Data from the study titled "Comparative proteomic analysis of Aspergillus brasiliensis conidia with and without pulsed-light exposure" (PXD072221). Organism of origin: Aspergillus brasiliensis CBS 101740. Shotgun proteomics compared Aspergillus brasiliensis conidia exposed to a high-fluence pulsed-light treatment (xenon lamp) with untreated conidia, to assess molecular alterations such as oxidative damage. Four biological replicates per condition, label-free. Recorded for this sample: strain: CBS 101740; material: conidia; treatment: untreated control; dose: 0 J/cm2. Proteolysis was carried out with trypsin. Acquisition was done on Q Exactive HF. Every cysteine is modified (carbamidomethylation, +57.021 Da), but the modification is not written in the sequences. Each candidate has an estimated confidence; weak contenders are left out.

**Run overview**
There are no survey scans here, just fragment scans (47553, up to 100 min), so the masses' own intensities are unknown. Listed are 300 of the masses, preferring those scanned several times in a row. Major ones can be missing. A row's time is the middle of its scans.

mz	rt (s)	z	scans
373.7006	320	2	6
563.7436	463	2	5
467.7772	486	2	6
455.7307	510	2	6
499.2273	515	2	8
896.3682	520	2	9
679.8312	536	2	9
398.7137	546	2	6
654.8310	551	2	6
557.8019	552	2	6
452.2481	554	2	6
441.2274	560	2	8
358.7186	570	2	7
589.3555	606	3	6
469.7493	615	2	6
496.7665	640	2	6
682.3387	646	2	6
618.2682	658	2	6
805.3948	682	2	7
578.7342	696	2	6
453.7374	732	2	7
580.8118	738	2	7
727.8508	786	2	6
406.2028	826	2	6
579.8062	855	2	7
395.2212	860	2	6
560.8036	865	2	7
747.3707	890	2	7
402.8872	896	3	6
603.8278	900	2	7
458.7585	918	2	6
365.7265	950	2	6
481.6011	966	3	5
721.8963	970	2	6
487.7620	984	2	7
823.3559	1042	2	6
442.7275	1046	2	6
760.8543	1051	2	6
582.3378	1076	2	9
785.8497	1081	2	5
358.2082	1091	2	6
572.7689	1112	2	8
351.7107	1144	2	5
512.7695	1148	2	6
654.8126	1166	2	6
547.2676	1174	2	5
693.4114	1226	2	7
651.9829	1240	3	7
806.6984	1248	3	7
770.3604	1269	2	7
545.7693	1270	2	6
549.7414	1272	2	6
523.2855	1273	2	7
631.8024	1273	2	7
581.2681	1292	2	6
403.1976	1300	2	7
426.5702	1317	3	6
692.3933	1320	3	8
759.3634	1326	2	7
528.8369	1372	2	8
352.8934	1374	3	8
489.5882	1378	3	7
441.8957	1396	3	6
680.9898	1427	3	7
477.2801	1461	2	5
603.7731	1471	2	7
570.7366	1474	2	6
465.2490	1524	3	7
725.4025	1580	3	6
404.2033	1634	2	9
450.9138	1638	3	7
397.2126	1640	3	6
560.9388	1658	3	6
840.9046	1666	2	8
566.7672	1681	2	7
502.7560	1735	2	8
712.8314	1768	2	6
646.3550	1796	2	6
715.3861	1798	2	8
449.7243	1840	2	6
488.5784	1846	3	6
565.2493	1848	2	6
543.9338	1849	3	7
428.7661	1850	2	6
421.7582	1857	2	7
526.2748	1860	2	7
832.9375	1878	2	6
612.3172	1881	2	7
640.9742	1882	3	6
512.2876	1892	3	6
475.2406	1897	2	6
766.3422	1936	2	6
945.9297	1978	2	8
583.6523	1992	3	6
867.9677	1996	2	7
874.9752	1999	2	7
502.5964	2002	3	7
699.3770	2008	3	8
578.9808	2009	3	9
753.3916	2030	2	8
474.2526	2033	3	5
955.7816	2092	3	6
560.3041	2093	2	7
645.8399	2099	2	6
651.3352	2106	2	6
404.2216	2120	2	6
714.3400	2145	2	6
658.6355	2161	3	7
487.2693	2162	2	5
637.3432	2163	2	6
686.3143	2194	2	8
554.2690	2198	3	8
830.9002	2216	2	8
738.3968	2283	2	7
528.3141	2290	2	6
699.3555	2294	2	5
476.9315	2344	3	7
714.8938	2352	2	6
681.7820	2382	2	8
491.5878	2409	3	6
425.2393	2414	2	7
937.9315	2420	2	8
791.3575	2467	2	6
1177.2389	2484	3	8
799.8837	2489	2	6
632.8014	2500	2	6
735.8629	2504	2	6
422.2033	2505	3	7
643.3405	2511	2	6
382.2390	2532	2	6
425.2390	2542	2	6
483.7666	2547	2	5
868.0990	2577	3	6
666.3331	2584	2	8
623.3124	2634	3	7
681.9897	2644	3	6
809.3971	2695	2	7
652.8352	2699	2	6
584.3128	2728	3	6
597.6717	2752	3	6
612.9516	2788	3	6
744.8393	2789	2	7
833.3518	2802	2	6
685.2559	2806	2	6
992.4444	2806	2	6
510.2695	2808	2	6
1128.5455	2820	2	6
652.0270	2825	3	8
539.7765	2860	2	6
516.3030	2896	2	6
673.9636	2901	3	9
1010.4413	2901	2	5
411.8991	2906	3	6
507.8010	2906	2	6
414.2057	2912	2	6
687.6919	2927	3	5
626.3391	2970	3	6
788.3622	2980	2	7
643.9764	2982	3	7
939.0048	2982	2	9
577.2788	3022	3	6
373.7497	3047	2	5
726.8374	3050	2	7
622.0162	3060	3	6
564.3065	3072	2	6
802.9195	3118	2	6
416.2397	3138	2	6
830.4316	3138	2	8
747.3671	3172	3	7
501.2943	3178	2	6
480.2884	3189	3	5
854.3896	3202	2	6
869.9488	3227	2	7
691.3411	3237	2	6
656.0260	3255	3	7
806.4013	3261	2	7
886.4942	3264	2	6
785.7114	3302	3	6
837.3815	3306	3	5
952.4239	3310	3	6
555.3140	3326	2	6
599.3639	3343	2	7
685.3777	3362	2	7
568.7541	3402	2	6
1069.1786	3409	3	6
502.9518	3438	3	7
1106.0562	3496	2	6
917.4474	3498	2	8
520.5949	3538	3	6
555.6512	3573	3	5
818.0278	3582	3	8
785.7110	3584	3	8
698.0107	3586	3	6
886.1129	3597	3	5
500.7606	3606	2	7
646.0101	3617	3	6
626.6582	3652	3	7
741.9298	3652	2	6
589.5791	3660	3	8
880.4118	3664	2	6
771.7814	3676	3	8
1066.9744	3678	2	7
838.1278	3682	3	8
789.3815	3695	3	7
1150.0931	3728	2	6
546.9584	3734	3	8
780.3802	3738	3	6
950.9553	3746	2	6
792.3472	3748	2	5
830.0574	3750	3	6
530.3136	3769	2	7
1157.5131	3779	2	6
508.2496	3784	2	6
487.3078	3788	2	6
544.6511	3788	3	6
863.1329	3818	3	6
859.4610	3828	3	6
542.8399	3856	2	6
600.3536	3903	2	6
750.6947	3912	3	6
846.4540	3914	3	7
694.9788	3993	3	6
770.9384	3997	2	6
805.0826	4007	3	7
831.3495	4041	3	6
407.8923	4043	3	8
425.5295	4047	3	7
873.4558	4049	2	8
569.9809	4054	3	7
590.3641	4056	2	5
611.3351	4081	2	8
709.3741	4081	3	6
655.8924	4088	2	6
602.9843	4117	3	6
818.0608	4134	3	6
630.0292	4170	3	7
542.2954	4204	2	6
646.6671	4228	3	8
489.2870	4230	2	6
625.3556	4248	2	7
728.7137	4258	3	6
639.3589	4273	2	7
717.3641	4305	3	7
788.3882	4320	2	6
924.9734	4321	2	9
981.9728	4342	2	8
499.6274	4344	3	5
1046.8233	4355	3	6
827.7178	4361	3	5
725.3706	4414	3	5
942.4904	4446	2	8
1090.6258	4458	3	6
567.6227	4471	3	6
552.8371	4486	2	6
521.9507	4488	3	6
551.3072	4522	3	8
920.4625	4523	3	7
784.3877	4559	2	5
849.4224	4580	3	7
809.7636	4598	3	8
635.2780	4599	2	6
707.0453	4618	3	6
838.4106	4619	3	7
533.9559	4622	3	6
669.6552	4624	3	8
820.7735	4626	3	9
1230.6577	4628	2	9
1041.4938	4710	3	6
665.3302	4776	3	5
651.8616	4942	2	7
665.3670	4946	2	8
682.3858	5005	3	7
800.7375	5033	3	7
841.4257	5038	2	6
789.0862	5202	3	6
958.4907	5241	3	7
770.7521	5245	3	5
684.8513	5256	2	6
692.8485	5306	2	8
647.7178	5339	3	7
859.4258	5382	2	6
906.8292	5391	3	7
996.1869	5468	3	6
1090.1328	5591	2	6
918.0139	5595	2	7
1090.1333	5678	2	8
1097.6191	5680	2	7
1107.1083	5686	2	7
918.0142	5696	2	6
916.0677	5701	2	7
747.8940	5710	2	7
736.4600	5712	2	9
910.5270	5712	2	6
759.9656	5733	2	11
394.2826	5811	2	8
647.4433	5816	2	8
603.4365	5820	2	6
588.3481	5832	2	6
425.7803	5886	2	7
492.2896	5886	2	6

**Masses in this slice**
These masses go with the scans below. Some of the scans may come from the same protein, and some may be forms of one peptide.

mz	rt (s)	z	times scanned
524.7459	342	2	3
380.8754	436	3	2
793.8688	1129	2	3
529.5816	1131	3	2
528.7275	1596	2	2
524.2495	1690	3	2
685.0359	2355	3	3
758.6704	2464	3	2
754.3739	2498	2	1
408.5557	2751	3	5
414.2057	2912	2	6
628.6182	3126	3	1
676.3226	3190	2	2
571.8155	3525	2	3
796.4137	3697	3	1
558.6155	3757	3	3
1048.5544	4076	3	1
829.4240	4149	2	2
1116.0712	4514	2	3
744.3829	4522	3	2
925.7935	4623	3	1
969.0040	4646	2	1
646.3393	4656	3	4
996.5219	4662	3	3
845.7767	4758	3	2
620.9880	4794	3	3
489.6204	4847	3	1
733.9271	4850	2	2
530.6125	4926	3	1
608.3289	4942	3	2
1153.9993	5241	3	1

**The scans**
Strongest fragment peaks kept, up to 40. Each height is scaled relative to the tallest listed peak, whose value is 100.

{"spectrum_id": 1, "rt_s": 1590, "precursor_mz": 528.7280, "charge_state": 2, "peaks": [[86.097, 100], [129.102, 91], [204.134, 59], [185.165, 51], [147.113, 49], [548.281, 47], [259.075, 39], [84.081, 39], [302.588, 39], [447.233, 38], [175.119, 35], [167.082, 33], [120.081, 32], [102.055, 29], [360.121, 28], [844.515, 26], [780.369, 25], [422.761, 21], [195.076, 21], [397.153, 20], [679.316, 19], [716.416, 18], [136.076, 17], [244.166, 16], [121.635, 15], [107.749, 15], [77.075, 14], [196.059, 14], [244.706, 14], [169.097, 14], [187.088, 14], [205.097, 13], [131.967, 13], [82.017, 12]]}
Sequences that fit:
1. EM(ox)TMTGWGK, probability 0.99
Source protein: Nephrocystin 3-like N-terminal domain-containing protein (ASPBRDRAFT_162737, A0A1L9U5M6)
Fragment ions:
- imm. K-NH3, 84.081
- a1, 102.055
- y1-H2O, 129.102
- y1, 147.113
- y2, 204.134
- b2-H2O, 259.075
- b3-H2O, 360.121
- y4, 447.233
- y5, 548.281
- y6, 679.316
- y7, 780.369

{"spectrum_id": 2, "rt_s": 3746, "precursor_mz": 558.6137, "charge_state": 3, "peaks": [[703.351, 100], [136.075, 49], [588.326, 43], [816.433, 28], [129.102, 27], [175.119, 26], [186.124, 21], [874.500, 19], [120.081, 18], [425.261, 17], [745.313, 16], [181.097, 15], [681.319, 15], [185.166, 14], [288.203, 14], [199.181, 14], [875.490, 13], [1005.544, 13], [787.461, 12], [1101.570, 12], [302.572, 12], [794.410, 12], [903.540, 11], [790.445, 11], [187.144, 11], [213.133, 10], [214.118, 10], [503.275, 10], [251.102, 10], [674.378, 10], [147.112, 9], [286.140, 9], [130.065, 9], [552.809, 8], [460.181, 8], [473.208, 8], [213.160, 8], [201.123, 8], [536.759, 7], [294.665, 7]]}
Sequences that fit:
1. M(ox)PNTLGDLIDYHLR, probability 0.99
Source protein: Nephrocystin 3-like N-terminal domain-containing protein (ASPBRDRAFT_162737, A0A1L9U5M6)
Fragment ions:
- imm. Y, 136.075
- y1, 175.119
- b2-CH4SO, 181.097
- y3(2+), 213.133
- internal LGD, 286.140
- y2, 288.203
- y4(2+), 294.665
- y3, 425.261
- b4, 460.181
- y4, 588.326
- b7-CH4SO, 681.319
- y5, 703.351
- b7, 745.313
- y6, 816.433
- y9, 1101.570

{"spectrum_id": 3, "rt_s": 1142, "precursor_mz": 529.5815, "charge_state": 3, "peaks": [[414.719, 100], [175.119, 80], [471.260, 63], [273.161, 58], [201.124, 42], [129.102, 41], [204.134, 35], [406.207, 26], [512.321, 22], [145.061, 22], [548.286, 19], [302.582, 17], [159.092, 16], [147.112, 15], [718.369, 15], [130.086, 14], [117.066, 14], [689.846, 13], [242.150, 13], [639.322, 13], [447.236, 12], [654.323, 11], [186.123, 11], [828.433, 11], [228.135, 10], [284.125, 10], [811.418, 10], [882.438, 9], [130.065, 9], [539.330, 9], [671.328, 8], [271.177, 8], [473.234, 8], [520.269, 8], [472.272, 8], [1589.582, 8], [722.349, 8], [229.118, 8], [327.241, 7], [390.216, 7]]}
Against scan 1, this peptide measures about 530.28 Da heavier. The peaks in common include scan 1's y1, y2, y4 and y5.
Sequences that fit:
1. SGTLREM(ox)TM(ox)TGWGK, probability 0.99
Source protein: Nephrocystin 3-like N-terminal domain-containing protein (ASPBRDRAFT_162737, A0A1L9U5M6)
Fragment ions:
- a2, 117.066
- y1-H2O, 129.102
- y1-NH3, 130.086
- b2, 145.061
- y1, 147.112
- imm. W, 159.092
- y2-H2O, 186.123
- y2, 204.134
- y3, 390.216
- y4, 447.236
- y5, 548.286
- y11-CH4SO(2+), 639.322
- y11(2+), 671.328

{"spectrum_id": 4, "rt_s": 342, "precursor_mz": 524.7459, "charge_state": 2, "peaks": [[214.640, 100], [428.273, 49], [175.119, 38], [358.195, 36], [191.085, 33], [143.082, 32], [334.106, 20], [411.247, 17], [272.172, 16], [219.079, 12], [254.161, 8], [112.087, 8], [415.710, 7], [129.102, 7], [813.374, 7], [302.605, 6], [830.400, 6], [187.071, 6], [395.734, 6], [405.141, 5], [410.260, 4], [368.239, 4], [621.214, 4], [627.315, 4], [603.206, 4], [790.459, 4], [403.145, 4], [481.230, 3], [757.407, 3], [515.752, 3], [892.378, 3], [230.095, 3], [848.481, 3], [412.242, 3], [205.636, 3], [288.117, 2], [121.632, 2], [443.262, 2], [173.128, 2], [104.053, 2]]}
Sequences that fit:
1. SMDATDPRR, probability 0.99
Source protein: Nephrocystin 3-like N-terminal domain-containing protein (ASPBRDRAFT_162737, A0A1L9U5M6)
Fragment ions:
- imm. M, 104.053
- imm. R-NH3, 112.087
- y1, 175.119
- internal DA, 187.071
- a2, 191.085
- b2, 219.079
- internal PR, 254.161
- internal DAT, 288.117
- b3, 334.106
- y6(2+), 358.195
- internal DATD, 403.145
- b4, 405.141
- y3-H2O, 410.260
- y3-NH3, 411.247
- y7(2+), 415.710
- y3, 428.273
- y8(2+), 481.230
- b6-H2O, 603.206
- b6, 621.214
- y5-NH3, 627.315

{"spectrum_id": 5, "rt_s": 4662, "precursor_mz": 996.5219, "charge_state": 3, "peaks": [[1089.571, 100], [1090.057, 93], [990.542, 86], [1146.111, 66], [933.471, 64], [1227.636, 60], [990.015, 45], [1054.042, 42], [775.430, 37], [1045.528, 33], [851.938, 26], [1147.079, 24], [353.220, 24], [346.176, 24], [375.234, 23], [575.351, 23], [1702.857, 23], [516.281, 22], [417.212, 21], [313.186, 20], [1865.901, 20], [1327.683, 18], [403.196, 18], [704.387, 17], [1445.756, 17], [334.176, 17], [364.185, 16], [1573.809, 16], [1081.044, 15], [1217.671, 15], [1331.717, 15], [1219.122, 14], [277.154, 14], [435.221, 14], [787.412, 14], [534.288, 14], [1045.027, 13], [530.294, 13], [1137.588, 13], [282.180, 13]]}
Sequences that fit:
1. VAYSLYLAQLYEQNNQVSKAETVLSR, probability 0.99
Source protein: Nephrocystin 3-like N-terminal domain-containing protein (ASPBRDRAFT_162737, A0A1L9U5M6)
Fragment ions:
- internal LY, 277.154
- internal LAQ, 313.186
- b3, 334.176
- internal YSL-H2O, 346.176
- internal YSL, 364.185
- y3, 375.234
- b4-H2O, 403.196
- internal AYSL, 435.221
- b5-H2O, 516.281
- b5, 534.288
- y5, 575.351
- y6, 704.387
- y7, 775.430
- y14(2+), 787.412
- y15(2+), 851.938
- y16(2+), 933.471
- y17(2+), 990.015
- y9, 990.542
- y18-H2O(2+), 1045.027
- y18-NH3(2+), 1045.528
- y18(2+), 1054.042
- y19-NH3(2+), 1081.044
- y19(2+), 1089.571
- y20-NH3(2+), 1137.588
- y20(2+), 1146.111
- y11, 1217.671
- y21-NH3(2+), 1219.122
- y21(2+), 1227.636
- y23(2+), 1327.683
- y12, 1331.717
- y13, 1445.756
- y14, 1573.809
- y15, 1702.857
- y16, 1865.901

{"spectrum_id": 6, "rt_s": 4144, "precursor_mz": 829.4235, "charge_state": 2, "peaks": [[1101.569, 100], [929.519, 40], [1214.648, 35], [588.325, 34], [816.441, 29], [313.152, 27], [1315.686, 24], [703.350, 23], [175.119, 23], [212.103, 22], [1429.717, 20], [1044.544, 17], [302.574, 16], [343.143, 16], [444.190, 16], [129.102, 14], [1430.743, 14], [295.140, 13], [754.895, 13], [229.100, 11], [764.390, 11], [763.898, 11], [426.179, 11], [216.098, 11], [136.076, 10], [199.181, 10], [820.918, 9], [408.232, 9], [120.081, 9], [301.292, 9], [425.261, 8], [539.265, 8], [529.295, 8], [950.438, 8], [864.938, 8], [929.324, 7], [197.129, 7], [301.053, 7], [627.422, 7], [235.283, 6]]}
Compared with scan 2, the neutral mass is about 15.99 Da lighter. Recurring here: that scan's y1, y3, y4, y5, y6 and y9. Moved by the same mass: scan 2's b4 to 444.190.
Sequences that fit:
1. MPNTLGDLIDYHLR, probability 0.99
Source protein: Nephrocystin 3-like N-terminal domain-containing protein (ASPBRDRAFT_162737, A0A1L9U5M6)
Fragment ions:
- imm. Y, 136.076
- y1, 175.119
- internal PN, 212.103
- internal NT, 216.098
- b2, 229.100
- internal PNT-H2O, 295.140
- internal PNT, 313.152
- b3, 343.143
- y3-NH3, 408.232
- y3, 425.261
- b4-H2O, 426.179
- b4, 444.190
- b5-H2O, 539.265
- y4, 588.325
- y5, 703.350
- y13-H2O(2+), 754.895
- y13(2+), 763.898
- y6, 816.441
- y7, 929.519
- y8, 1044.544
- y9, 1101.569
- y10, 1214.648
- y11, 1315.686

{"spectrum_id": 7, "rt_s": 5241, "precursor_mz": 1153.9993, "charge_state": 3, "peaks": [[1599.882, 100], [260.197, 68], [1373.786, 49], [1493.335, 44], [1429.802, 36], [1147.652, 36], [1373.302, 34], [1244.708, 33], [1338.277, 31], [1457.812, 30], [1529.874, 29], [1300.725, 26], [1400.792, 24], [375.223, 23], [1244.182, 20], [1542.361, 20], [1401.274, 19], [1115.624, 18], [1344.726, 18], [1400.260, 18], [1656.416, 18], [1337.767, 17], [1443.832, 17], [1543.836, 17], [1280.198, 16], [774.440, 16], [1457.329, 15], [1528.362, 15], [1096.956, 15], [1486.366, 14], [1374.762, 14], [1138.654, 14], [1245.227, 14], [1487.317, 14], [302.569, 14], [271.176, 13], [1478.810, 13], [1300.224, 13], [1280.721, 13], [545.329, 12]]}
Sequences that fit:
1. LGTQSLLAWLVASERPLRIPEVEQLLAVDLK via the M+2 peak, probability 0.90
Source protein: Nephrocystin 3-like N-terminal domain-containing protein (ASPBRDRAFT_162737, A0A1L9U5M6)
Fragment ions:
- y2, 260.197
- y3, 375.223
- y5, 545.329
- y20(2+), 1138.654
- precursor-NH3(3+), 1147.652
- y22(2+), 1244.708
- b23(2+), 1280.198
- y23(2+), 1337.767
- y23(2+) iso1, 1338.277
- y24(2+), 1373.302
- b25(2+), 1400.792
- y25(2+), 1429.802
- b26(2+), 1457.329
- y26(2+), 1486.366
- y27(2+), 1529.874
- b28(2+), 1542.361
- b29(2+), 1599.882
- b30(2+), 1656.416

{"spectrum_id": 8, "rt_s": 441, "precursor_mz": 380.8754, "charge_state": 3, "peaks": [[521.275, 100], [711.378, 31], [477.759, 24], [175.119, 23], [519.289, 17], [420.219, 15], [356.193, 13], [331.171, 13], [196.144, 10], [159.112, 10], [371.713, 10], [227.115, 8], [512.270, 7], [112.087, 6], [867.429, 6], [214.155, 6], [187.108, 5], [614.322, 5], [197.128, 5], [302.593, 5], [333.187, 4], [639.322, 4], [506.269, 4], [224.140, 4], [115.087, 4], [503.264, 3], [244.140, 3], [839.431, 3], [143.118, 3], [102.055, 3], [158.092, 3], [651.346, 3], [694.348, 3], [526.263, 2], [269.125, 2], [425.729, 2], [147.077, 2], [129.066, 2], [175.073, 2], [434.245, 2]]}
Sequences that fit:
1. VSSRPPNVER, probability 0.99
Source protein: Nephrocystin 3-like N-terminal domain-containing protein (ASPBRDRAFT_162737, A0A1L9U5M6)
Fragment ions:
- imm. E, 102.055
- imm. R-NH3, 112.087
- internal SS-CO, 147.077
- y1-NH3, 158.092
- a2, 159.112
- internal SS, 175.073
- y1, 175.119
- b2, 187.108
- internal SR, 244.140
- internal SSR, 331.171
- y6(2+), 356.193
- y7-NH3(2+), 425.729
- y7(2+), 434.245
- y8(2+), 477.759
- y9-H2O(2+), 512.270
- y9(2+), 521.275
- y5, 614.322
- y6-NH3, 694.348
- y6, 711.378

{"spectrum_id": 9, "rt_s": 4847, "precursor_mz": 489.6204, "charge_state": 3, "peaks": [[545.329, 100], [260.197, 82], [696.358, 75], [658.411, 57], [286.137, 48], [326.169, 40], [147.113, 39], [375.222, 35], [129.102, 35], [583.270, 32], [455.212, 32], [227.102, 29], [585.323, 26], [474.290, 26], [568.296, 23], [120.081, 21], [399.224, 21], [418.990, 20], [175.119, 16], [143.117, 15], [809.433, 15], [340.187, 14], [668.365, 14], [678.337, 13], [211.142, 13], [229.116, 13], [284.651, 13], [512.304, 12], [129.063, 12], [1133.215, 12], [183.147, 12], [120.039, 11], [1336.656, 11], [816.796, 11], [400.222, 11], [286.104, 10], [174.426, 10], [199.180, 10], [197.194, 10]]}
Sequences that fit:
1. IPEVEQLLAVDLK, probability 0.99
Source protein: Nephrocystin 3-like N-terminal domain-containing protein (ASPBRDRAFT_162737, A0A1L9U5M6)
Fragment ions:
- y1-H2O, 129.102
- y1, 147.113
- a2, 183.147
- b2, 211.142
- internal PE, 227.102
- internal EV, 229.116
- y2, 260.197
- internal AVD, 286.137
- internal PEV, 326.169
- b3, 340.187
- y3, 375.222
- internal LAVD, 399.224
- internal PEVE, 455.212
- y4, 474.290
- y5, 545.329
- b5, 568.296
- internal PEVEQ, 583.270
- y6, 658.411
- b6-H2O, 678.337
- b6, 696.358
- b7, 809.433

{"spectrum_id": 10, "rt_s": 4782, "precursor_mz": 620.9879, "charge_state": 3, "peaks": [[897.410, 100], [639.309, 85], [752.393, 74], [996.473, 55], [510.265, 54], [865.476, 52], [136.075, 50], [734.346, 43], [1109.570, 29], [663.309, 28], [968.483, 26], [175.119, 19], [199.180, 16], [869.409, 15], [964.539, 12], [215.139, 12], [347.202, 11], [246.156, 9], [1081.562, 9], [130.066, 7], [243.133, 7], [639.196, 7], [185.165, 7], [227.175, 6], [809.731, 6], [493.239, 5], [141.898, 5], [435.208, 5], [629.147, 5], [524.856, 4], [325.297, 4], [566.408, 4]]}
Sequences that fit:
1. DRYLDAYVLLEYTAR, probability 0.99
Source protein: Nephrocystin 3-like N-terminal domain-containing protein (ASPBRDRAFT_162737, A0A1L9U5M6)
Fragment ions:
- imm. Y, 136.075
- y1, 175.119
- internal LL-CO, 199.180
- internal LE-CO, 215.139
- internal LL, 227.175
- internal LE, 243.133
- y2, 246.156
- y3, 347.202
- y4-NH3, 493.239
- y4, 510.265
- y5, 639.309
- b5, 663.309
- b6, 734.346
- y6, 752.393
- y7, 865.476
- a7, 869.409
- b7, 897.410
- y8, 964.539
- a8, 968.483
- b8, 996.473
- a9, 1081.562
- b9, 1109.570

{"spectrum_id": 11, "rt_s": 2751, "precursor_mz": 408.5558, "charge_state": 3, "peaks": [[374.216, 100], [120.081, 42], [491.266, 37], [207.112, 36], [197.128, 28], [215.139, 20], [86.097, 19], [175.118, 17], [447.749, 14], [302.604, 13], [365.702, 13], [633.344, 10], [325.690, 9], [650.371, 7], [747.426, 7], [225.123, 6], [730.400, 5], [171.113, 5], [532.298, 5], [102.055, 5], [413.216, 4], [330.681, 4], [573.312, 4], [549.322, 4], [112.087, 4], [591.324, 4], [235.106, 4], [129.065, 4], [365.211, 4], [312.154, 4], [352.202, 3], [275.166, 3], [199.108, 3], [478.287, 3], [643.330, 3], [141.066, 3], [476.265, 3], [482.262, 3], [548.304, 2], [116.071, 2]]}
Sequences that fit:
1. ELSFPTAFRR, probability 0.99
Source protein: Nephrocystin 3-like N-terminal domain-containing protein (ASPBRDRAFT_162737, A0A1L9U5M6)
Fragment ions:
- imm. L/I, 86.097
- a1, 102.055
- imm. R-NH3, 112.087
- imm. F, 120.081
- internal PT-CO, 171.113
- y1, 175.118
- internal PT, 199.108
- internal SF-CO, 207.112
- a2, 215.139
- b2-H2O, 225.123
- internal SF, 235.106
- y4(2+), 275.166
- b3-H2O, 312.154
- y5(2+), 325.690
- y6-H2O(2+), 365.211
- y6-NH3(2+), 365.702
- y6(2+), 374.216
- y7(2+), 447.749
- y3, 478.287
- y8-H2O(2+), 482.262
- y8(2+), 491.266
- y4-NH3, 532.298
- y4, 549.322
- internal PTAFR, 573.312
- y5-NH3, 633.344
- y5, 650.371
- y6-NH3, 730.400
- y6, 747.426

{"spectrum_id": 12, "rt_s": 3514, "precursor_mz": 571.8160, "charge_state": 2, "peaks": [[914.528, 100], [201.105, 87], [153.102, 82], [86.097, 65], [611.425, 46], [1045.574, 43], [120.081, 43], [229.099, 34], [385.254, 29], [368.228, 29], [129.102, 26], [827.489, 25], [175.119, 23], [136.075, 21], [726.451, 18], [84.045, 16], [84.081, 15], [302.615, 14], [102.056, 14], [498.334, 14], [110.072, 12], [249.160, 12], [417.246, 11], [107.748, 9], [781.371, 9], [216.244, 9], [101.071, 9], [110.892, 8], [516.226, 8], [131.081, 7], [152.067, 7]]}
Sequences that fit:
1. PMSTDLLPIR, probability 0.99
Source protein: Nephrocystin 3-like N-terminal domain-containing protein (ASPBRDRAFT_162737, A0A1L9U5M6)
Fragment ions:
- imm. L/I, 86.097
- y1, 175.119
- a2, 201.105
- b2, 229.099
- y3-NH3, 368.228
- y3, 385.254
- y4, 498.334
- y5, 611.425
- y6, 726.451
- y7, 827.489
- y8, 914.528
- y9, 1045.574

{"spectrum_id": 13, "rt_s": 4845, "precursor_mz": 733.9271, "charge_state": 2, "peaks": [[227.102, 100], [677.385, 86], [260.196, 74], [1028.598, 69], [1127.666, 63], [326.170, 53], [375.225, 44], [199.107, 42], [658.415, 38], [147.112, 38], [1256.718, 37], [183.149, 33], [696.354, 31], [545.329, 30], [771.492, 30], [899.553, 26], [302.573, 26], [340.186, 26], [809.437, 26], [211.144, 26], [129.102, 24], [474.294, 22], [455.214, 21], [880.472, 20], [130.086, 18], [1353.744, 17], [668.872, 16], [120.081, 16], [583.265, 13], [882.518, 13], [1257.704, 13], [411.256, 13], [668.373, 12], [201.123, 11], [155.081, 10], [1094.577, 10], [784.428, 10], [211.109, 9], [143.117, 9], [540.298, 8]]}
The same neutral mass as scan 9, in a different charge state and at about the same time. Shared peaks include scan 9's b6, b7, y1, y2, y3, y4, y5 and y6.
Sequences that fit:
1. IPEVEQLLAVDLK, probability 0.99
Source protein: Nephrocystin 3-like N-terminal domain-containing protein (ASPBRDRAFT_162737, A0A1L9U5M6)
Fragment ions:
- y1-H2O, 129.102
- y1-NH3, 130.086
- y1, 147.112
- a2, 183.149
- internal PE-CO, 199.107
- b2, 211.144
- internal PE, 227.102
- y2, 260.196
- internal PEV, 326.170
- b3, 340.186
- y3, 375.225
- internal PEVE, 455.214
- y4, 474.294
- y5, 545.329
- y6, 658.415
- y12-H2O(2+), 668.373
- y12-NH3(2+), 668.872
- y12(2+), 677.385
- b6, 696.354
- y7, 771.492
- b7, 809.437
- y8-NH3, 882.518
- y8, 899.553
- y9, 1028.598
- y10, 1127.666
- y11, 1256.718
- y12, 1353.744

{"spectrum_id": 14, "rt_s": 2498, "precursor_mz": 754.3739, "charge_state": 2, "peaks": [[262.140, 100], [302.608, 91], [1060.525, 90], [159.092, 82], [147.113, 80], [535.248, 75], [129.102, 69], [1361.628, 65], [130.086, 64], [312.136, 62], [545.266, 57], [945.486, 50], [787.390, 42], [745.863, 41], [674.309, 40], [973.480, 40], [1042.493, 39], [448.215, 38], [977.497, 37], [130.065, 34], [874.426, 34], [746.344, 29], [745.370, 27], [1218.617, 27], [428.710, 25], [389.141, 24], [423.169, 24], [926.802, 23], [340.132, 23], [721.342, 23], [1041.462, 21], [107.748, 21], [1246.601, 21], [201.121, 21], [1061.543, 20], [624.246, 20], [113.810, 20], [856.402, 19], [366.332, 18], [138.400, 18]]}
Sequences that fit:
1. RSVSDEISVSWDK, probability 0.99
Source protein: Nephrocystin 3-like N-terminal domain-containing protein (ASPBRDRAFT_162737, A0A1L9U5M6)
Fragment ions:
- y1-H2O, 129.102
- y1-NH3, 130.086
- y1, 147.113
- imm. W, 159.092
- internal IS, 201.121
- y2, 262.140
- internal SWD, 389.141
- b8-H2O(2+), 428.710
- y3, 448.215
- y4, 535.248
- b5, 545.266
- b6, 674.309
- y6, 721.342
- precursor-H2O(2+), 745.370
- precursor-NH3(2+), 745.863
- b7, 787.390
- b8-H2O, 856.402
- b8, 874.426
- b9, 973.480
- b10, 1060.525
- b11, 1246.601
- b12, 1361.628

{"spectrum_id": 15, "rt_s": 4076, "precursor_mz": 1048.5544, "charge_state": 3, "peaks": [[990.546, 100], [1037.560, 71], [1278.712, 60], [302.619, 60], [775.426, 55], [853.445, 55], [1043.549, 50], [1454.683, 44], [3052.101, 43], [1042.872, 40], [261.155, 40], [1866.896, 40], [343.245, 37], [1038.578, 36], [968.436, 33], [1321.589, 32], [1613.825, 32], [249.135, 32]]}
Sequences that fit:
1. RVAYSLYLAQLYEQNNQVSKAETVLSR, probability 0.60
Source protein: Nephrocystin 3-like N-terminal domain-containing protein (ASPBRDRAFT_162737, A0A1L9U5M6), if the peptide is right
Fragment ions:
- y7, 775.426
- b7, 853.445
- y9, 990.546
- b9, 1037.560
- precursor-NH3(3+), 1042.872
- b11, 1278.712

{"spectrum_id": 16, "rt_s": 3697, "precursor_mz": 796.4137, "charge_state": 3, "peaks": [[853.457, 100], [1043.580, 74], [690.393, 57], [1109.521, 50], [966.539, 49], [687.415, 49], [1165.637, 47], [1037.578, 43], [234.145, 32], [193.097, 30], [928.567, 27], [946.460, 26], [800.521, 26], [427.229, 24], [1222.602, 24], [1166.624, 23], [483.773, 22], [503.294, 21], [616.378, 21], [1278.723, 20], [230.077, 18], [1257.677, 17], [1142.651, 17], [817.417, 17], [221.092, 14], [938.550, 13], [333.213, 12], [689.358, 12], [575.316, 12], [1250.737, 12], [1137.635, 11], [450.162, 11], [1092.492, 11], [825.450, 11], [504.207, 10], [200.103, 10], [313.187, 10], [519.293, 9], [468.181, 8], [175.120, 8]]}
Sequences that fit:
1. RVAYSLYLAQLYEQNNQVSK, probability 0.99
Source protein: Nephrocystin 3-like N-terminal domain-containing protein (ASPBRDRAFT_162737, A0A1L9U5M6)
Fragment ions:
- internal AQ, 200.103
- y2, 234.145
- internal LAQ, 313.187
- y3, 333.213
- b7(2+), 427.229
- b8(2+), 483.773
- b9(2+), 519.293
- y5, 575.316
- y6, 689.358
- b6, 690.393
- y7, 817.417
- b7, 853.457
- a8, 938.550
- y8, 946.460
- b8, 966.539
- b9, 1037.578
- y9-NH3, 1092.492
- y9, 1109.521
- a10, 1137.635
- b10, 1165.637
- y10, 1222.602
- b11, 1278.723
Probably co-isolated: GYNDVDQLAINTIR [z=2] - y1 175.120, b2 221.092, b4 450.162, y4 503.294, y5 616.378, y6 687.415, y9 1043.580, y10 1142.651, y11 1257.677

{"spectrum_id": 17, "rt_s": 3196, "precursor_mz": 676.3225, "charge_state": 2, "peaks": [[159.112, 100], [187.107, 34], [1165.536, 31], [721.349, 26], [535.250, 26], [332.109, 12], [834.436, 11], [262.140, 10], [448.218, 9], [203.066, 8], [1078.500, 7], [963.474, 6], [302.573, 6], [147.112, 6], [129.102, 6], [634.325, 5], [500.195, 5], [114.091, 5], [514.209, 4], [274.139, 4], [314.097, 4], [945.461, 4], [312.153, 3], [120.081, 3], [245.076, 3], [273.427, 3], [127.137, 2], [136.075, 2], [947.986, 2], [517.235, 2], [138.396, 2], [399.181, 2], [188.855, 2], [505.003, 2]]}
Relative to scan 14, this peptide measures about 156.10 Da lighter. Shared peaks include that scan's y1, y2, y3, y4 and y6.
Sequences that fit:
1. SVSDEISVSWDK, probability 0.99
Source protein: Nephrocystin 3-like N-terminal domain-containing protein (ASPBRDRAFT_162737, A0A1L9U5M6)
Fragment ions:
- y1-H2O, 129.102
- y1, 147.112
- a2, 159.112
- b2, 187.107
- internal SD, 203.066
- internal DE, 245.076
- y2, 262.140
- b3, 274.139
- internal SDE-H2O, 314.097
- internal SDE, 332.109
- y3, 448.218
- b5-H2O, 500.195
- y4-H2O, 517.235
- y4, 535.250
- y5, 634.325
- y6, 721.349
- y7, 834.436
- y8-H2O, 945.461
- y8, 963.474
- y9, 1078.500
- y10, 1165.536

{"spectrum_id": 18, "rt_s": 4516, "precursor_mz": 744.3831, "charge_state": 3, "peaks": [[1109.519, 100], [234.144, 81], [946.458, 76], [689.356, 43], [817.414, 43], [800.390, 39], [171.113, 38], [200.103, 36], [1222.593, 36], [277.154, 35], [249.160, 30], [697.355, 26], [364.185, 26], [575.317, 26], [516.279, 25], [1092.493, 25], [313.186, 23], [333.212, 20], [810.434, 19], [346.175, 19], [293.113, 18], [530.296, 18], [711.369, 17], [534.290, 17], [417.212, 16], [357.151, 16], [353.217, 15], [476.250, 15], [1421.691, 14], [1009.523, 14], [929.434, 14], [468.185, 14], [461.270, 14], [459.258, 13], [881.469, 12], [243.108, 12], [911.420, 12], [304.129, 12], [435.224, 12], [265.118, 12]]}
Against scan 16, this peptide measures about 156.09 Da lighter. Recurring here: scan 16's y2, y3, y5, y6, y7, y8, y9 and y10. Moved by the same mass: scan 16's b6 to 534.290 (b5 here), b7 to 697.355 (b6 here), b8 to 810.434 (b7 here), b9 to 881.469 (b8 here), b10 to 1009.523 (b9 here).
Sequences that fit:
1. VAYSLYLAQLYEQNNQVSK, probability 0.99
Source protein: Nephrocystin 3-like N-terminal domain-containing protein (ASPBRDRAFT_162737, A0A1L9U5M6)
Fragment ions:
- b2, 171.113
- internal AQ, 200.103
- y2, 234.144
- internal QN, 243.108
- internal LY-CO, 249.160
- internal YE-CO, 265.118
- internal LY, 277.154
- internal YE, 293.113
- internal LAQ, 313.186
- y3, 333.212
- internal YSL-H2O, 346.175
- internal QNN, 357.151
- internal YSL, 364.185
- internal AYSL, 435.224
- y4, 461.270
- internal YLAQ, 476.250
- b5-H2O, 516.279
- b5, 534.290
- y5, 575.317
- y6, 689.356
- b6, 697.355
- y7-NH3, 800.390
- b7, 810.434
- y7, 817.414
- b8, 881.469
- y8-NH3, 929.434
- y8, 946.458
- b9, 1009.523
- y9-NH3, 1092.493
- y9, 1109.519
- y10, 1222.593
- y12, 1421.691

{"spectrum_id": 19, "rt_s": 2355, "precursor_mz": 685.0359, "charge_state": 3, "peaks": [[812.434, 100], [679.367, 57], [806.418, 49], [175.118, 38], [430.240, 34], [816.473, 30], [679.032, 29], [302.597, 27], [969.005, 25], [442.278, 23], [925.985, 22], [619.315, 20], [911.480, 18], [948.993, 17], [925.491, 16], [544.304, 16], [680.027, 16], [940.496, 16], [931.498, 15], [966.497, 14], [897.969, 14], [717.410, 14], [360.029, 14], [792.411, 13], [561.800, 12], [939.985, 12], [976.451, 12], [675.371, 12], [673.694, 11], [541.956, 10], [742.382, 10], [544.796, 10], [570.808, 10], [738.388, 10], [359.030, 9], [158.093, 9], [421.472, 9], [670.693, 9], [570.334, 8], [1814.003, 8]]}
Sequences that fit:
1. VSSRPPNVERDVFQPLGR, probability 0.99
Source protein: Nephrocystin 3-like N-terminal domain-containing protein (ASPBRDRAFT_162737, A0A1L9U5M6)
Fragment ions:
- y1-NH3, 158.093
- y1, 175.118
- b4, 430.240
- y4, 442.278
- y9(2+), 544.304
- b10(2+), 561.800
- y5, 570.334
- b11(2+), 619.315
- precursor-H2O(3+), 679.032
- precursor-NH3(3+), 679.367
- y6, 717.410
- b7, 738.388
- b13(2+), 742.382
- b14(2+), 806.418
- y14(2+), 812.434
- y7, 816.473
- b16(2+), 911.480
- y16-NH3(2+), 925.491
- y16-NH3(2+) iso1, 925.985
- y8, 931.498
- b17(2+), 939.985
- b9, 966.497
- y17-NH3(2+), 969.005

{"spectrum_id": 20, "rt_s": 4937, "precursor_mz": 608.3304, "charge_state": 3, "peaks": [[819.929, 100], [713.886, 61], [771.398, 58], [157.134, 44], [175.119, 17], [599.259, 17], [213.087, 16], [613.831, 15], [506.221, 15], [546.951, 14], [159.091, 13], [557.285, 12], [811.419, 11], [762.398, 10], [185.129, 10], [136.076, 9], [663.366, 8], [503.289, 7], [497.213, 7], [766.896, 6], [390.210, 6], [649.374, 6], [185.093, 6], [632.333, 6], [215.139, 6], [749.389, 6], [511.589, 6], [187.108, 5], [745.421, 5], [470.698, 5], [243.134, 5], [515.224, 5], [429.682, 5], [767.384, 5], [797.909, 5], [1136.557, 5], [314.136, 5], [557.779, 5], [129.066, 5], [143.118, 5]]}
Sequences that fit: no reliable match

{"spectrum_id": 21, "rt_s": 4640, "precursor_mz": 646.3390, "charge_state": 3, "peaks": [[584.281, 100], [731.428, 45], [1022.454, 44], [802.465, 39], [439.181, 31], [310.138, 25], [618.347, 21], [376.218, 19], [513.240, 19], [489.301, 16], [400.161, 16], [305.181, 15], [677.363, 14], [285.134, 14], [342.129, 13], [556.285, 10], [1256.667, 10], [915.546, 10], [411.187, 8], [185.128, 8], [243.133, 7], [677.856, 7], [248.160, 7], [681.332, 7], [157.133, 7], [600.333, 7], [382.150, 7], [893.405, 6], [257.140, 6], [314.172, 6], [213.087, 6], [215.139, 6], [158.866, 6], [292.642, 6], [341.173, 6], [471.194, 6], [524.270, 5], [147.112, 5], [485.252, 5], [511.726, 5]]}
Sequences that fit:
1. HFDIAPPDELALELAGTK, probability 0.99
Source protein: Nephrocystin 3-like N-terminal domain-containing protein (ASPBRDRAFT_162737, A0A1L9U5M6)
Fragment ions:
- y1, 147.112
- internal IA-CO, 157.133
- internal IA, 185.128
- internal PD, 213.087
- internal EL-CO, 215.139
- internal EL, 243.133
- y2, 248.160
- a2, 257.140
- b2, 285.134
- b5(2+), 292.642
- y3, 305.181
- internal PPD, 310.138
- internal ELA, 314.172
- b6(2+), 341.173
- internal PDE, 342.129
- y4, 376.218
- b3-H2O, 382.150
- b3, 400.161
- internal PPDE, 439.181
- a4, 485.252
- y5, 489.301
- b9(2+), 511.726
- b4, 513.240
- a5, 556.285
- b5, 584.281
- y6-H2O, 600.333
- y6, 618.347
- y13(2+), 677.363
- b6, 681.332
- y7, 731.428
- y8, 802.465
- b8, 893.405
- y9, 915.546
- b9, 1022.454
- y12, 1256.667

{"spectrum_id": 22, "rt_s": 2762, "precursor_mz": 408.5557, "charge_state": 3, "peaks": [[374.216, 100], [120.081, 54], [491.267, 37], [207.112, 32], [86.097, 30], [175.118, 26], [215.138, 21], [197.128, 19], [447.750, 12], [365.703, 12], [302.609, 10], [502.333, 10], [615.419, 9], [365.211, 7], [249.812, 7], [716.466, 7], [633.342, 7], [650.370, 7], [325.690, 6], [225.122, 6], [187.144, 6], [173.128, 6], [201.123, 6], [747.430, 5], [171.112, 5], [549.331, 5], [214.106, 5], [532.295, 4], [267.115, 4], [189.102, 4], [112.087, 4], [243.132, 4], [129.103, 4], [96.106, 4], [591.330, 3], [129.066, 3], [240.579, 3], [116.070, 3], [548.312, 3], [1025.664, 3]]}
The same precursor as scan 11 and at about the same time. Shared peaks include that scan's y1, y4, y5, y5(2+), y6, y6(2+), y7(2+) and y8(2+).
Sequences that fit:
1. ELSFPTAFRR, probability 0.99
Source protein: Nephrocystin 3-like N-terminal domain-containing protein (ASPBRDRAFT_162737, A0A1L9U5M6)
Fragment ions:
- imm. L/I, 86.097
- imm. R-NH3, 112.087
- imm. F, 120.081
- internal LS-CO, 173.128
- y1, 175.118
- internal LS, 201.123
- a2, 215.138
- b2-H2O, 225.122
- b2, 243.132
- y5(2+), 325.690
- y6-H2O(2+), 365.211
- y6-NH3(2+), 365.703
- y6(2+), 374.216
- y7(2+), 447.750
- y8(2+), 491.267
- y4-NH3, 532.295
- y4, 549.331
- y5-NH3, 633.342
- y5, 650.370
- y6, 747.430

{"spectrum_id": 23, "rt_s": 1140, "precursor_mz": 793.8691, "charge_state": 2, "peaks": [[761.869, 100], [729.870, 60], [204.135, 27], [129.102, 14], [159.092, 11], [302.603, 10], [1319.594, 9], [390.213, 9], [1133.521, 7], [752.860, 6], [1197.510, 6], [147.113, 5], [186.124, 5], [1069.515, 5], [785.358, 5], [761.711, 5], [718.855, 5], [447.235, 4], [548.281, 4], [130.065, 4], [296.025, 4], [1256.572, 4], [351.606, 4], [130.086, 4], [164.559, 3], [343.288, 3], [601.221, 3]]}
Same neutral mass as scan 3, at another charge and at about the same time. Recurring here: scan 3's y1, y2, y3, y4 and y5.
Sequences that fit:
1. SGTLREM(ox)TM(ox)TGWGK, probability 0.90
Source protein: Nephrocystin 3-like N-terminal domain-containing protein (ASPBRDRAFT_162737, A0A1L9U5M6)
Fragment ions:
- y1-H2O, 129.102
- y1-NH3, 130.086
- y1, 147.113
- imm. W, 159.092
- y2-H2O, 186.124
- y2, 204.135
- y3, 390.213
- y4, 447.235
- y5, 548.281
- precursor-CH4SO(2+), 761.869
- precursor-NH3(2+), 785.358
- b11-CH4SO, 1133.521

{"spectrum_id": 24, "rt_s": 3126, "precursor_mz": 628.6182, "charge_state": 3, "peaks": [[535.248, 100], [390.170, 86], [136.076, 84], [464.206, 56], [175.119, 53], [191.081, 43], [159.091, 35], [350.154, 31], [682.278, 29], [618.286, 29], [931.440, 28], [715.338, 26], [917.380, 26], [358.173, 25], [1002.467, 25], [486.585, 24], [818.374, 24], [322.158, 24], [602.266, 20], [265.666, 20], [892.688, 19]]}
Sequences that fit:
1. YWLSHMLSSPM(ox)ASSDR, probability 0.99
Source protein: Nephrocystin 3-like N-terminal domain-containing protein (ASPBRDRAFT_162737, A0A1L9U5M6)
Fragment ions:
- imm. Y, 136.076
- imm. W, 159.091
- y1, 175.119
- a2, 322.158
- b2, 350.154
- y7-CH4SO(2+), 358.173
- y7(2+), 390.170
- y4, 464.206
- y5, 535.248
- y6-CH4SO, 618.286
- y6, 682.278
- y7-CH4SO, 715.338
- b6, 818.374
- b7, 931.440

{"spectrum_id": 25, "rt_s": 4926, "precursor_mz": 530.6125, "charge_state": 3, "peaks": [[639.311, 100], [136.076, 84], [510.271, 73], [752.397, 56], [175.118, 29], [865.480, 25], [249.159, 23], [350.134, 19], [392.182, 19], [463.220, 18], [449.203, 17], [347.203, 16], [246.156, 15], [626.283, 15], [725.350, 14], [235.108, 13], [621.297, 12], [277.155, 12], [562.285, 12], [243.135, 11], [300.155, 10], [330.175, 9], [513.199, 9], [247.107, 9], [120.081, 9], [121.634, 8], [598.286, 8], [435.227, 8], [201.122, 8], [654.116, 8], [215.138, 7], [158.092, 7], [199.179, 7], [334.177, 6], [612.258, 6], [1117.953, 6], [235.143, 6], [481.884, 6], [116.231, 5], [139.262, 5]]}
Compared with scan 10, this peptide measures about 271.13 Da lighter. Recurring here: scan 10's y1, y2, y3, y4, y5, y6 and y7. Shifted by that mass: that scan's b5 to 392.182 (b3 here), b6 to 463.220 (b4 here), b7 to 626.283 (b5 here), b8 to 725.350 (b6 here).
Sequences that fit:
1. YLDAYVLLEYTAR, probability 0.99
Source protein: Nephrocystin 3-like N-terminal domain-containing protein (ASPBRDRAFT_162737, A0A1L9U5M6)
Fragment ions:
- imm. Y, 136.076
- y1-NH3, 158.092
- y1, 175.118
- internal LE-CO, 215.138
- internal AY, 235.108
- internal LE, 243.135
- y2, 246.156
- a2, 249.159
- b2, 277.155
- internal LDA, 300.155
- y3-NH3, 330.175
- internal AYV, 334.177
- y3, 347.203
- internal DAY, 350.134
- b3, 392.182
- a4, 435.227
- internal DAYV, 449.203
- b4, 463.220
- y4, 510.271
- a5, 598.286
- y5-H2O, 621.297
- b5, 626.283
- y5, 639.311
- b6, 725.350
- y6, 752.397
- y7, 865.480

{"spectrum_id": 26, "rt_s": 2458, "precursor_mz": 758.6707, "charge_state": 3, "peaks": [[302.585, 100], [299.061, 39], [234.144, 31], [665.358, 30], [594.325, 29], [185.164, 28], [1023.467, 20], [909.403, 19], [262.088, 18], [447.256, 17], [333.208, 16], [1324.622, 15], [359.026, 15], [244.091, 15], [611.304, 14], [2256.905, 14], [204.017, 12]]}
Sequences that fit:
1. LVNM(ox)YQENDQNDEAFNVSK, probability 0.90
Source protein: Nephrocystin 3-like N-terminal domain-containing protein (ASPBRDRAFT_162737, A0A1L9U5M6)
Fragment ions:
- a2, 185.164
- y2, 234.144
- y3, 333.208
- y4, 447.256
- y5, 594.325
- y6, 665.358
- y9, 1023.467

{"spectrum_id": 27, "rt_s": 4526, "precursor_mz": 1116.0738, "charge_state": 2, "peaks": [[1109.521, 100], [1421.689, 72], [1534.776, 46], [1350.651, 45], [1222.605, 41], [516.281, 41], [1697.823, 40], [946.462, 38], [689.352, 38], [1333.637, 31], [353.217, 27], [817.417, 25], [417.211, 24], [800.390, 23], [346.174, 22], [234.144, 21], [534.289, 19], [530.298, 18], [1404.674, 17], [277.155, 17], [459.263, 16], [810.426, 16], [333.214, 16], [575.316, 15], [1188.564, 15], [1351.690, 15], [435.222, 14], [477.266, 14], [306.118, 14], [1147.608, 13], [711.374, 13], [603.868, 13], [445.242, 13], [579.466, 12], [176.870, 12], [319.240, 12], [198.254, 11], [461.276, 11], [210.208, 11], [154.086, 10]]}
Same neutral mass as scan 18, at another charge and at about the same time. Recurring here: that scan's y4, y5, y6, y7, y8, y9, y10 and y12.
Sequences that fit:
1. VAYSLYLAQLYEQNNQVSK, probability 0.99
Source protein: Nephrocystin 3-like N-terminal domain-containing protein (ASPBRDRAFT_162737, A0A1L9U5M6)
Fragment ions:
- y2, 234.144
- internal LY, 277.155
- y3, 333.214
- internal AYSL, 435.222
- y4, 461.276
- internal SLYL, 477.266
- b5-H2O, 516.281
- b5, 534.289
- y5, 575.316
- y6, 689.352
- y7-NH3, 800.390
- b7, 810.426
- y7, 817.417
- y8, 946.462
- y9, 1109.521
- y10, 1222.605
- y11-NH3, 1333.637
- y11, 1350.651
- y12-NH3, 1404.674
- y12, 1421.689
- y13, 1534.776
- y14, 1697.823

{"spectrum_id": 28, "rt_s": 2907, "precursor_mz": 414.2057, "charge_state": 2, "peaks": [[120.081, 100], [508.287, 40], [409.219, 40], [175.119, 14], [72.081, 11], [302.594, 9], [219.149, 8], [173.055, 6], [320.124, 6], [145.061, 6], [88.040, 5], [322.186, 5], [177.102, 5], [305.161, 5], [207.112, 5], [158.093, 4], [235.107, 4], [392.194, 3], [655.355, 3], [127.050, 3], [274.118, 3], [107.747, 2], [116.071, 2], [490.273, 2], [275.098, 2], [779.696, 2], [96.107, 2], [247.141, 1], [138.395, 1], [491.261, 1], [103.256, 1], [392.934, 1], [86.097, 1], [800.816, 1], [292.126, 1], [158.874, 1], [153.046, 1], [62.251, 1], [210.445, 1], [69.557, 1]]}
Sequences that fit:
1. DGFVSFR, probability 0.99
Source protein: Nephrocystin 3-like N-terminal domain-containing protein (ASPBRDRAFT_162737, A0A1L9U5M6)
Fragment ions:
- imm. V, 72.081
- a1, 88.040
- imm. F, 120.081
- a2, 145.061
- y1-NH3, 158.093
- b2, 173.055
- y1, 175.119
- internal SF-CO, 207.112
- internal SF, 235.107
- a3, 292.126
- y2-NH3, 305.161
- b3, 320.124
- y2, 322.186
- y3-NH3, 392.194
- y3, 409.219
- y4-H2O, 490.273
- y4-NH3, 491.261
- y4, 508.287
- y5, 655.355

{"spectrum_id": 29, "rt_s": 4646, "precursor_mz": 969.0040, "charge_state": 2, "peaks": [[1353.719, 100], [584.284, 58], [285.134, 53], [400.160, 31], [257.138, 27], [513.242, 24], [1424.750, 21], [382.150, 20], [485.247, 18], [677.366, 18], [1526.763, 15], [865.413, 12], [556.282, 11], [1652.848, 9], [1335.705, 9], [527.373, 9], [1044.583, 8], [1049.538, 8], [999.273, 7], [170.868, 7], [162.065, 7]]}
The same neutral mass as scan 21, in a different charge state and at about the same time. The peaks in common include that scan's b2, b3, b4, b5 and y13(2+).
Sequences that fit:
1. HFDIAPPDELALELAGTK, probability 0.90
Source protein: Nephrocystin 3-like N-terminal domain-containing protein (ASPBRDRAFT_162737, A0A1L9U5M6)
Fragment ions:
- a2, 257.138
- b2, 285.134
- b3-H2O, 382.150
- b3, 400.160
- a4, 485.247
- b4, 513.242
- a5, 556.282
- b5, 584.284
- y13(2+), 677.366
- y10, 1044.583
- y13-H2O, 1335.705
- y13, 1353.719
- y14, 1424.750
- y16, 1652.848

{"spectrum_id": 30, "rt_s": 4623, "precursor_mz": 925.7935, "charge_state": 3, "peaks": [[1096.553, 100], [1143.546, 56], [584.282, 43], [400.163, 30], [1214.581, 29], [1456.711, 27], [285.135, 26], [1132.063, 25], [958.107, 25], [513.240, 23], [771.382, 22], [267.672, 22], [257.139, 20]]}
Sequences that fit:
1. HFDIAPPDELALELAGTKYENM(diox)LR, probability 0.35
Source protein: Nephrocystin 3-like N-terminal domain-containing protein (ASPBRDRAFT_162737, A0A1L9U5M6), if the peptide is right
Fragment ions:
- a2, 257.139
- b2, 285.135
- b3, 400.163
- b4, 513.240
- b5, 584.282
- y19(2+), 1096.553
- y20(2+), 1132.063
- y9, 1143.546
- y10, 1214.581
- y12, 1456.711

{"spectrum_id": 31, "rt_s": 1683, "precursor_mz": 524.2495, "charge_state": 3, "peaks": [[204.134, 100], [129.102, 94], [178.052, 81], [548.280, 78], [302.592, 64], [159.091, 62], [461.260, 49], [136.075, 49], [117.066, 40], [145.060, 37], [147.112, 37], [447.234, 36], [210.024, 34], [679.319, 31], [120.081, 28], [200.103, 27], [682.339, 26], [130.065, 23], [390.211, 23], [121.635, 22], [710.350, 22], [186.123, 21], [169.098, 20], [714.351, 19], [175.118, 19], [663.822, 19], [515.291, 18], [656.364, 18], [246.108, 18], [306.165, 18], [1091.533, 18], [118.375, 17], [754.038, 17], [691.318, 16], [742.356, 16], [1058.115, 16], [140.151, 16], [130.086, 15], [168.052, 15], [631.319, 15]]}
Compared with scan 3, this peptide measures about 16.00 Da lighter. The peaks in common include scan 3's b2, y1, y2, y3, y4 and y5.
Sequences that fit:
1. SGTLREM(ox)TMTGWGK, probability 0.95
Source protein: Nephrocystin 3-like N-terminal domain-containing protein (ASPBRDRAFT_162737, A0A1L9U5M6)
Fragment ions:
- a2, 117.066
- y1-H2O, 129.102
- y1-NH3, 130.086
- b2, 145.060
- y1, 147.112
- imm. W, 159.091
- y2-H2O, 186.123
- y2, 204.134
- b3, 246.108
- y3, 390.211
- y4, 447.234
- b5, 515.291
- y5, 548.280
- y6, 679.319
- y13-CH4SO(2+), 710.350
- y13(2+), 742.356

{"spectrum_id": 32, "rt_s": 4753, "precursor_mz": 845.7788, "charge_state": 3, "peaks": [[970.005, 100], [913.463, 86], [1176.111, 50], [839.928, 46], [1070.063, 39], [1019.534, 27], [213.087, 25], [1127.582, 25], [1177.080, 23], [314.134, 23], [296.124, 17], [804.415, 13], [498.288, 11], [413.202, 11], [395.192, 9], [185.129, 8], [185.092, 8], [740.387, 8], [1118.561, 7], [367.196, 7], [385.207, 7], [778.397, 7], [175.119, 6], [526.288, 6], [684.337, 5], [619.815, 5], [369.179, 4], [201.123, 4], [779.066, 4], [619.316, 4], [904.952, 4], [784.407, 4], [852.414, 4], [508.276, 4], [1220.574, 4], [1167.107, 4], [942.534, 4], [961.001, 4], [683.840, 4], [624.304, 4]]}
Sequences that fit:
1. ALPDTVLFAQLELTNRESQFSR, probability 0.99
Source protein: Nephrocystin 3-like N-terminal domain-containing protein (ASPBRDRAFT_162737, A0A1L9U5M6)
Fragment ions:
- y1, 175.119
- internal PD-CO, 185.092
- b2, 185.129
- internal TV, 201.123
- internal PD, 213.087
- internal PDT-H2O, 296.124
- internal PDT, 314.134
- internal PDTV, 413.202
- internal PDTVL, 526.288
- y10(2+), 619.316
- y10(2+) iso1, 619.815
- y5, 624.304
- y11(2+), 683.840
- y11(2+) iso1, 684.337
- y12(2+), 740.387
- y20(3+), 784.407
- y13(2+), 804.415
- y14(2+), 839.928
- y15-NH3(2+), 904.952
- y15(2+), 913.463
- y16-H2O(2+), 961.001
- y16(2+), 970.005
- y17(2+), 1019.534
- y18(2+), 1070.063
- y19-H2O(2+), 1118.561
- y19(2+), 1127.582
- y20-H2O(2+), 1167.107
- y20(2+), 1176.111

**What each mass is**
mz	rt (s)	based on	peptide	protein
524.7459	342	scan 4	SMDATDPRR	Nephrocystin 3-like N-terminal domain-containing protein (A0A1L9U5M6)
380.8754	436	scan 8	VSSRPPNVER	Nephrocystin 3-like N-terminal domain-containing protein (A0A1L9U5M6)
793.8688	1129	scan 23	SGTLREM(ox)TM(ox)TGWGK	Nephrocystin 3-like N-terminal domain-containing protein (A0A1L9U5M6)
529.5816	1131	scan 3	SGTLREM(ox)TM(ox)TGWGK	Nephrocystin 3-like N-terminal domain-containing protein (A0A1L9U5M6)
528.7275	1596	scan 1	EM(ox)TMTGWGK	Nephrocystin 3-like N-terminal domain-containing protein (A0A1L9U5M6)
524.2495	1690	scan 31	SGTLREM(ox)TMTGWGK	Nephrocystin 3-like N-terminal domain-containing protein (A0A1L9U5M6)
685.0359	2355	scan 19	VSSRPPNVERDVFQPLGR	Nephrocystin 3-like N-terminal domain-containing protein (A0A1L9U5M6)
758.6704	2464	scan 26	LVNM(ox)YQENDQNDEAFNVSK	Nephrocystin 3-like N-terminal domain-containing protein (A0A1L9U5M6)
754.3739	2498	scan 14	RSVSDEISVSWDK	Nephrocystin 3-like N-terminal domain-containing protein (A0A1L9U5M6)
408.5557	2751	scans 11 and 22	ELSFPTAFRR	Nephrocystin 3-like N-terminal domain-containing protein (A0A1L9U5M6)
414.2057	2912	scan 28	DGFVSFR	Nephrocystin 3-like N-terminal domain-containing protein (A0A1L9U5M6)
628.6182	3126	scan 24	YWLSHMLSSPM(ox)ASSDR	Nephrocystin 3-like N-terminal domain-containing protein (A0A1L9U5M6)
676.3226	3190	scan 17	SVSDEISVSWDK	Nephrocystin 3-like N-terminal domain-containing protein (A0A1L9U5M6)
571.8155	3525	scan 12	PMSTDLLPIR	Nephrocystin 3-like N-terminal domain-containing protein (A0A1L9U5M6)
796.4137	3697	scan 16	RVAYSLYLAQLYEQNNQVSK	Nephrocystin 3-like N-terminal domain-containing protein (A0A1L9U5M6)
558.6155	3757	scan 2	M(ox)PNTLGDLIDYHLR	Nephrocystin 3-like N-terminal domain-containing protein (A0A1L9U5M6)
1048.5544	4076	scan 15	RVAYSLYLAQLYEQNNQVSKAETVLSR (uncertain)	Nephrocystin 3-like N-terminal domain-containing protein (A0A1L9U5M6), if the peptide is right
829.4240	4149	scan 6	MPNTLGDLIDYHLR	Nephrocystin 3-like N-terminal domain-containing protein (A0A1L9U5M6)
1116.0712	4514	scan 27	VAYSLYLAQLYEQNNQVSK	Nephrocystin 3-like N-terminal domain-containing protein (A0A1L9U5M6)
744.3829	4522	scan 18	VAYSLYLAQLYEQNNQVSK	Nephrocystin 3-like N-terminal domain-containing protein (A0A1L9U5M6)
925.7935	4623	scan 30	HFDIAPPDELALELAGTKYENM(diox)LR (only a guess)	Nephrocystin 3-like N-terminal domain-containing protein (A0A1L9U5M6), if the peptide is right
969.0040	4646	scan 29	HFDIAPPDELALELAGTK	Nephrocystin 3-like N-terminal domain-containing protein (A0A1L9U5M6)
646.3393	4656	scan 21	HFDIAPPDELALELAGTK	Nephrocystin 3-like N-terminal domain-containing protein (A0A1L9U5M6)
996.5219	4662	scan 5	VAYSLYLAQLYEQNNQVSKAETVLSR	Nephrocystin 3-like N-terminal domain-containing protein (A0A1L9U5M6)
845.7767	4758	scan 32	ALPDTVLFAQLELTNRESQFSR	Nephrocystin 3-like N-terminal domain-containing protein (A0A1L9U5M6)
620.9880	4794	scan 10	DRYLDAYVLLEYTAR	Nephrocystin 3-like N-terminal domain-containing protein (A0A1L9U5M6)
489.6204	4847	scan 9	IPEVEQLLAVDLK	Nephrocystin 3-like N-terminal domain-containing protein (A0A1L9U5M6)
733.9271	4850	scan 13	IPEVEQLLAVDLK	Nephrocystin 3-like N-terminal domain-containing protein (A0A1L9U5M6)
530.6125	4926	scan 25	YLDAYVLLEYTAR	Nephrocystin 3-like N-terminal domain-containing protein (A0A1L9U5M6)
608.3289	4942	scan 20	unassigned	-
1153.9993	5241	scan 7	LGTQSLLAWLVASERPLRIPEVEQLLAVDLK via the M+2 peak	Nephrocystin 3-like N-terminal domain-containing protein (A0A1L9U5M6)

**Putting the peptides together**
- Scans 1, 2, 3, 4, 5, 6, 7, 8, 9, 10, 11, 12, 13, 14, 16, 17, 18, 19, 21, 22, 23, 24, 25, 26, 27, 28, 29, 31 and 32: 22 peptides of Nephrocystin 3-like N-terminal domain-containing protein (ASPBRDRAFT_162737, A0A1L9U5M6). These scans cover residues 429-438, 520-533, 540-570, 574-591, 597-603, 642-654, 661-723, 812-825, 840-858, 885-902 and 909-943 of its 2001 residues. Scans 15 and 30 may belong here too.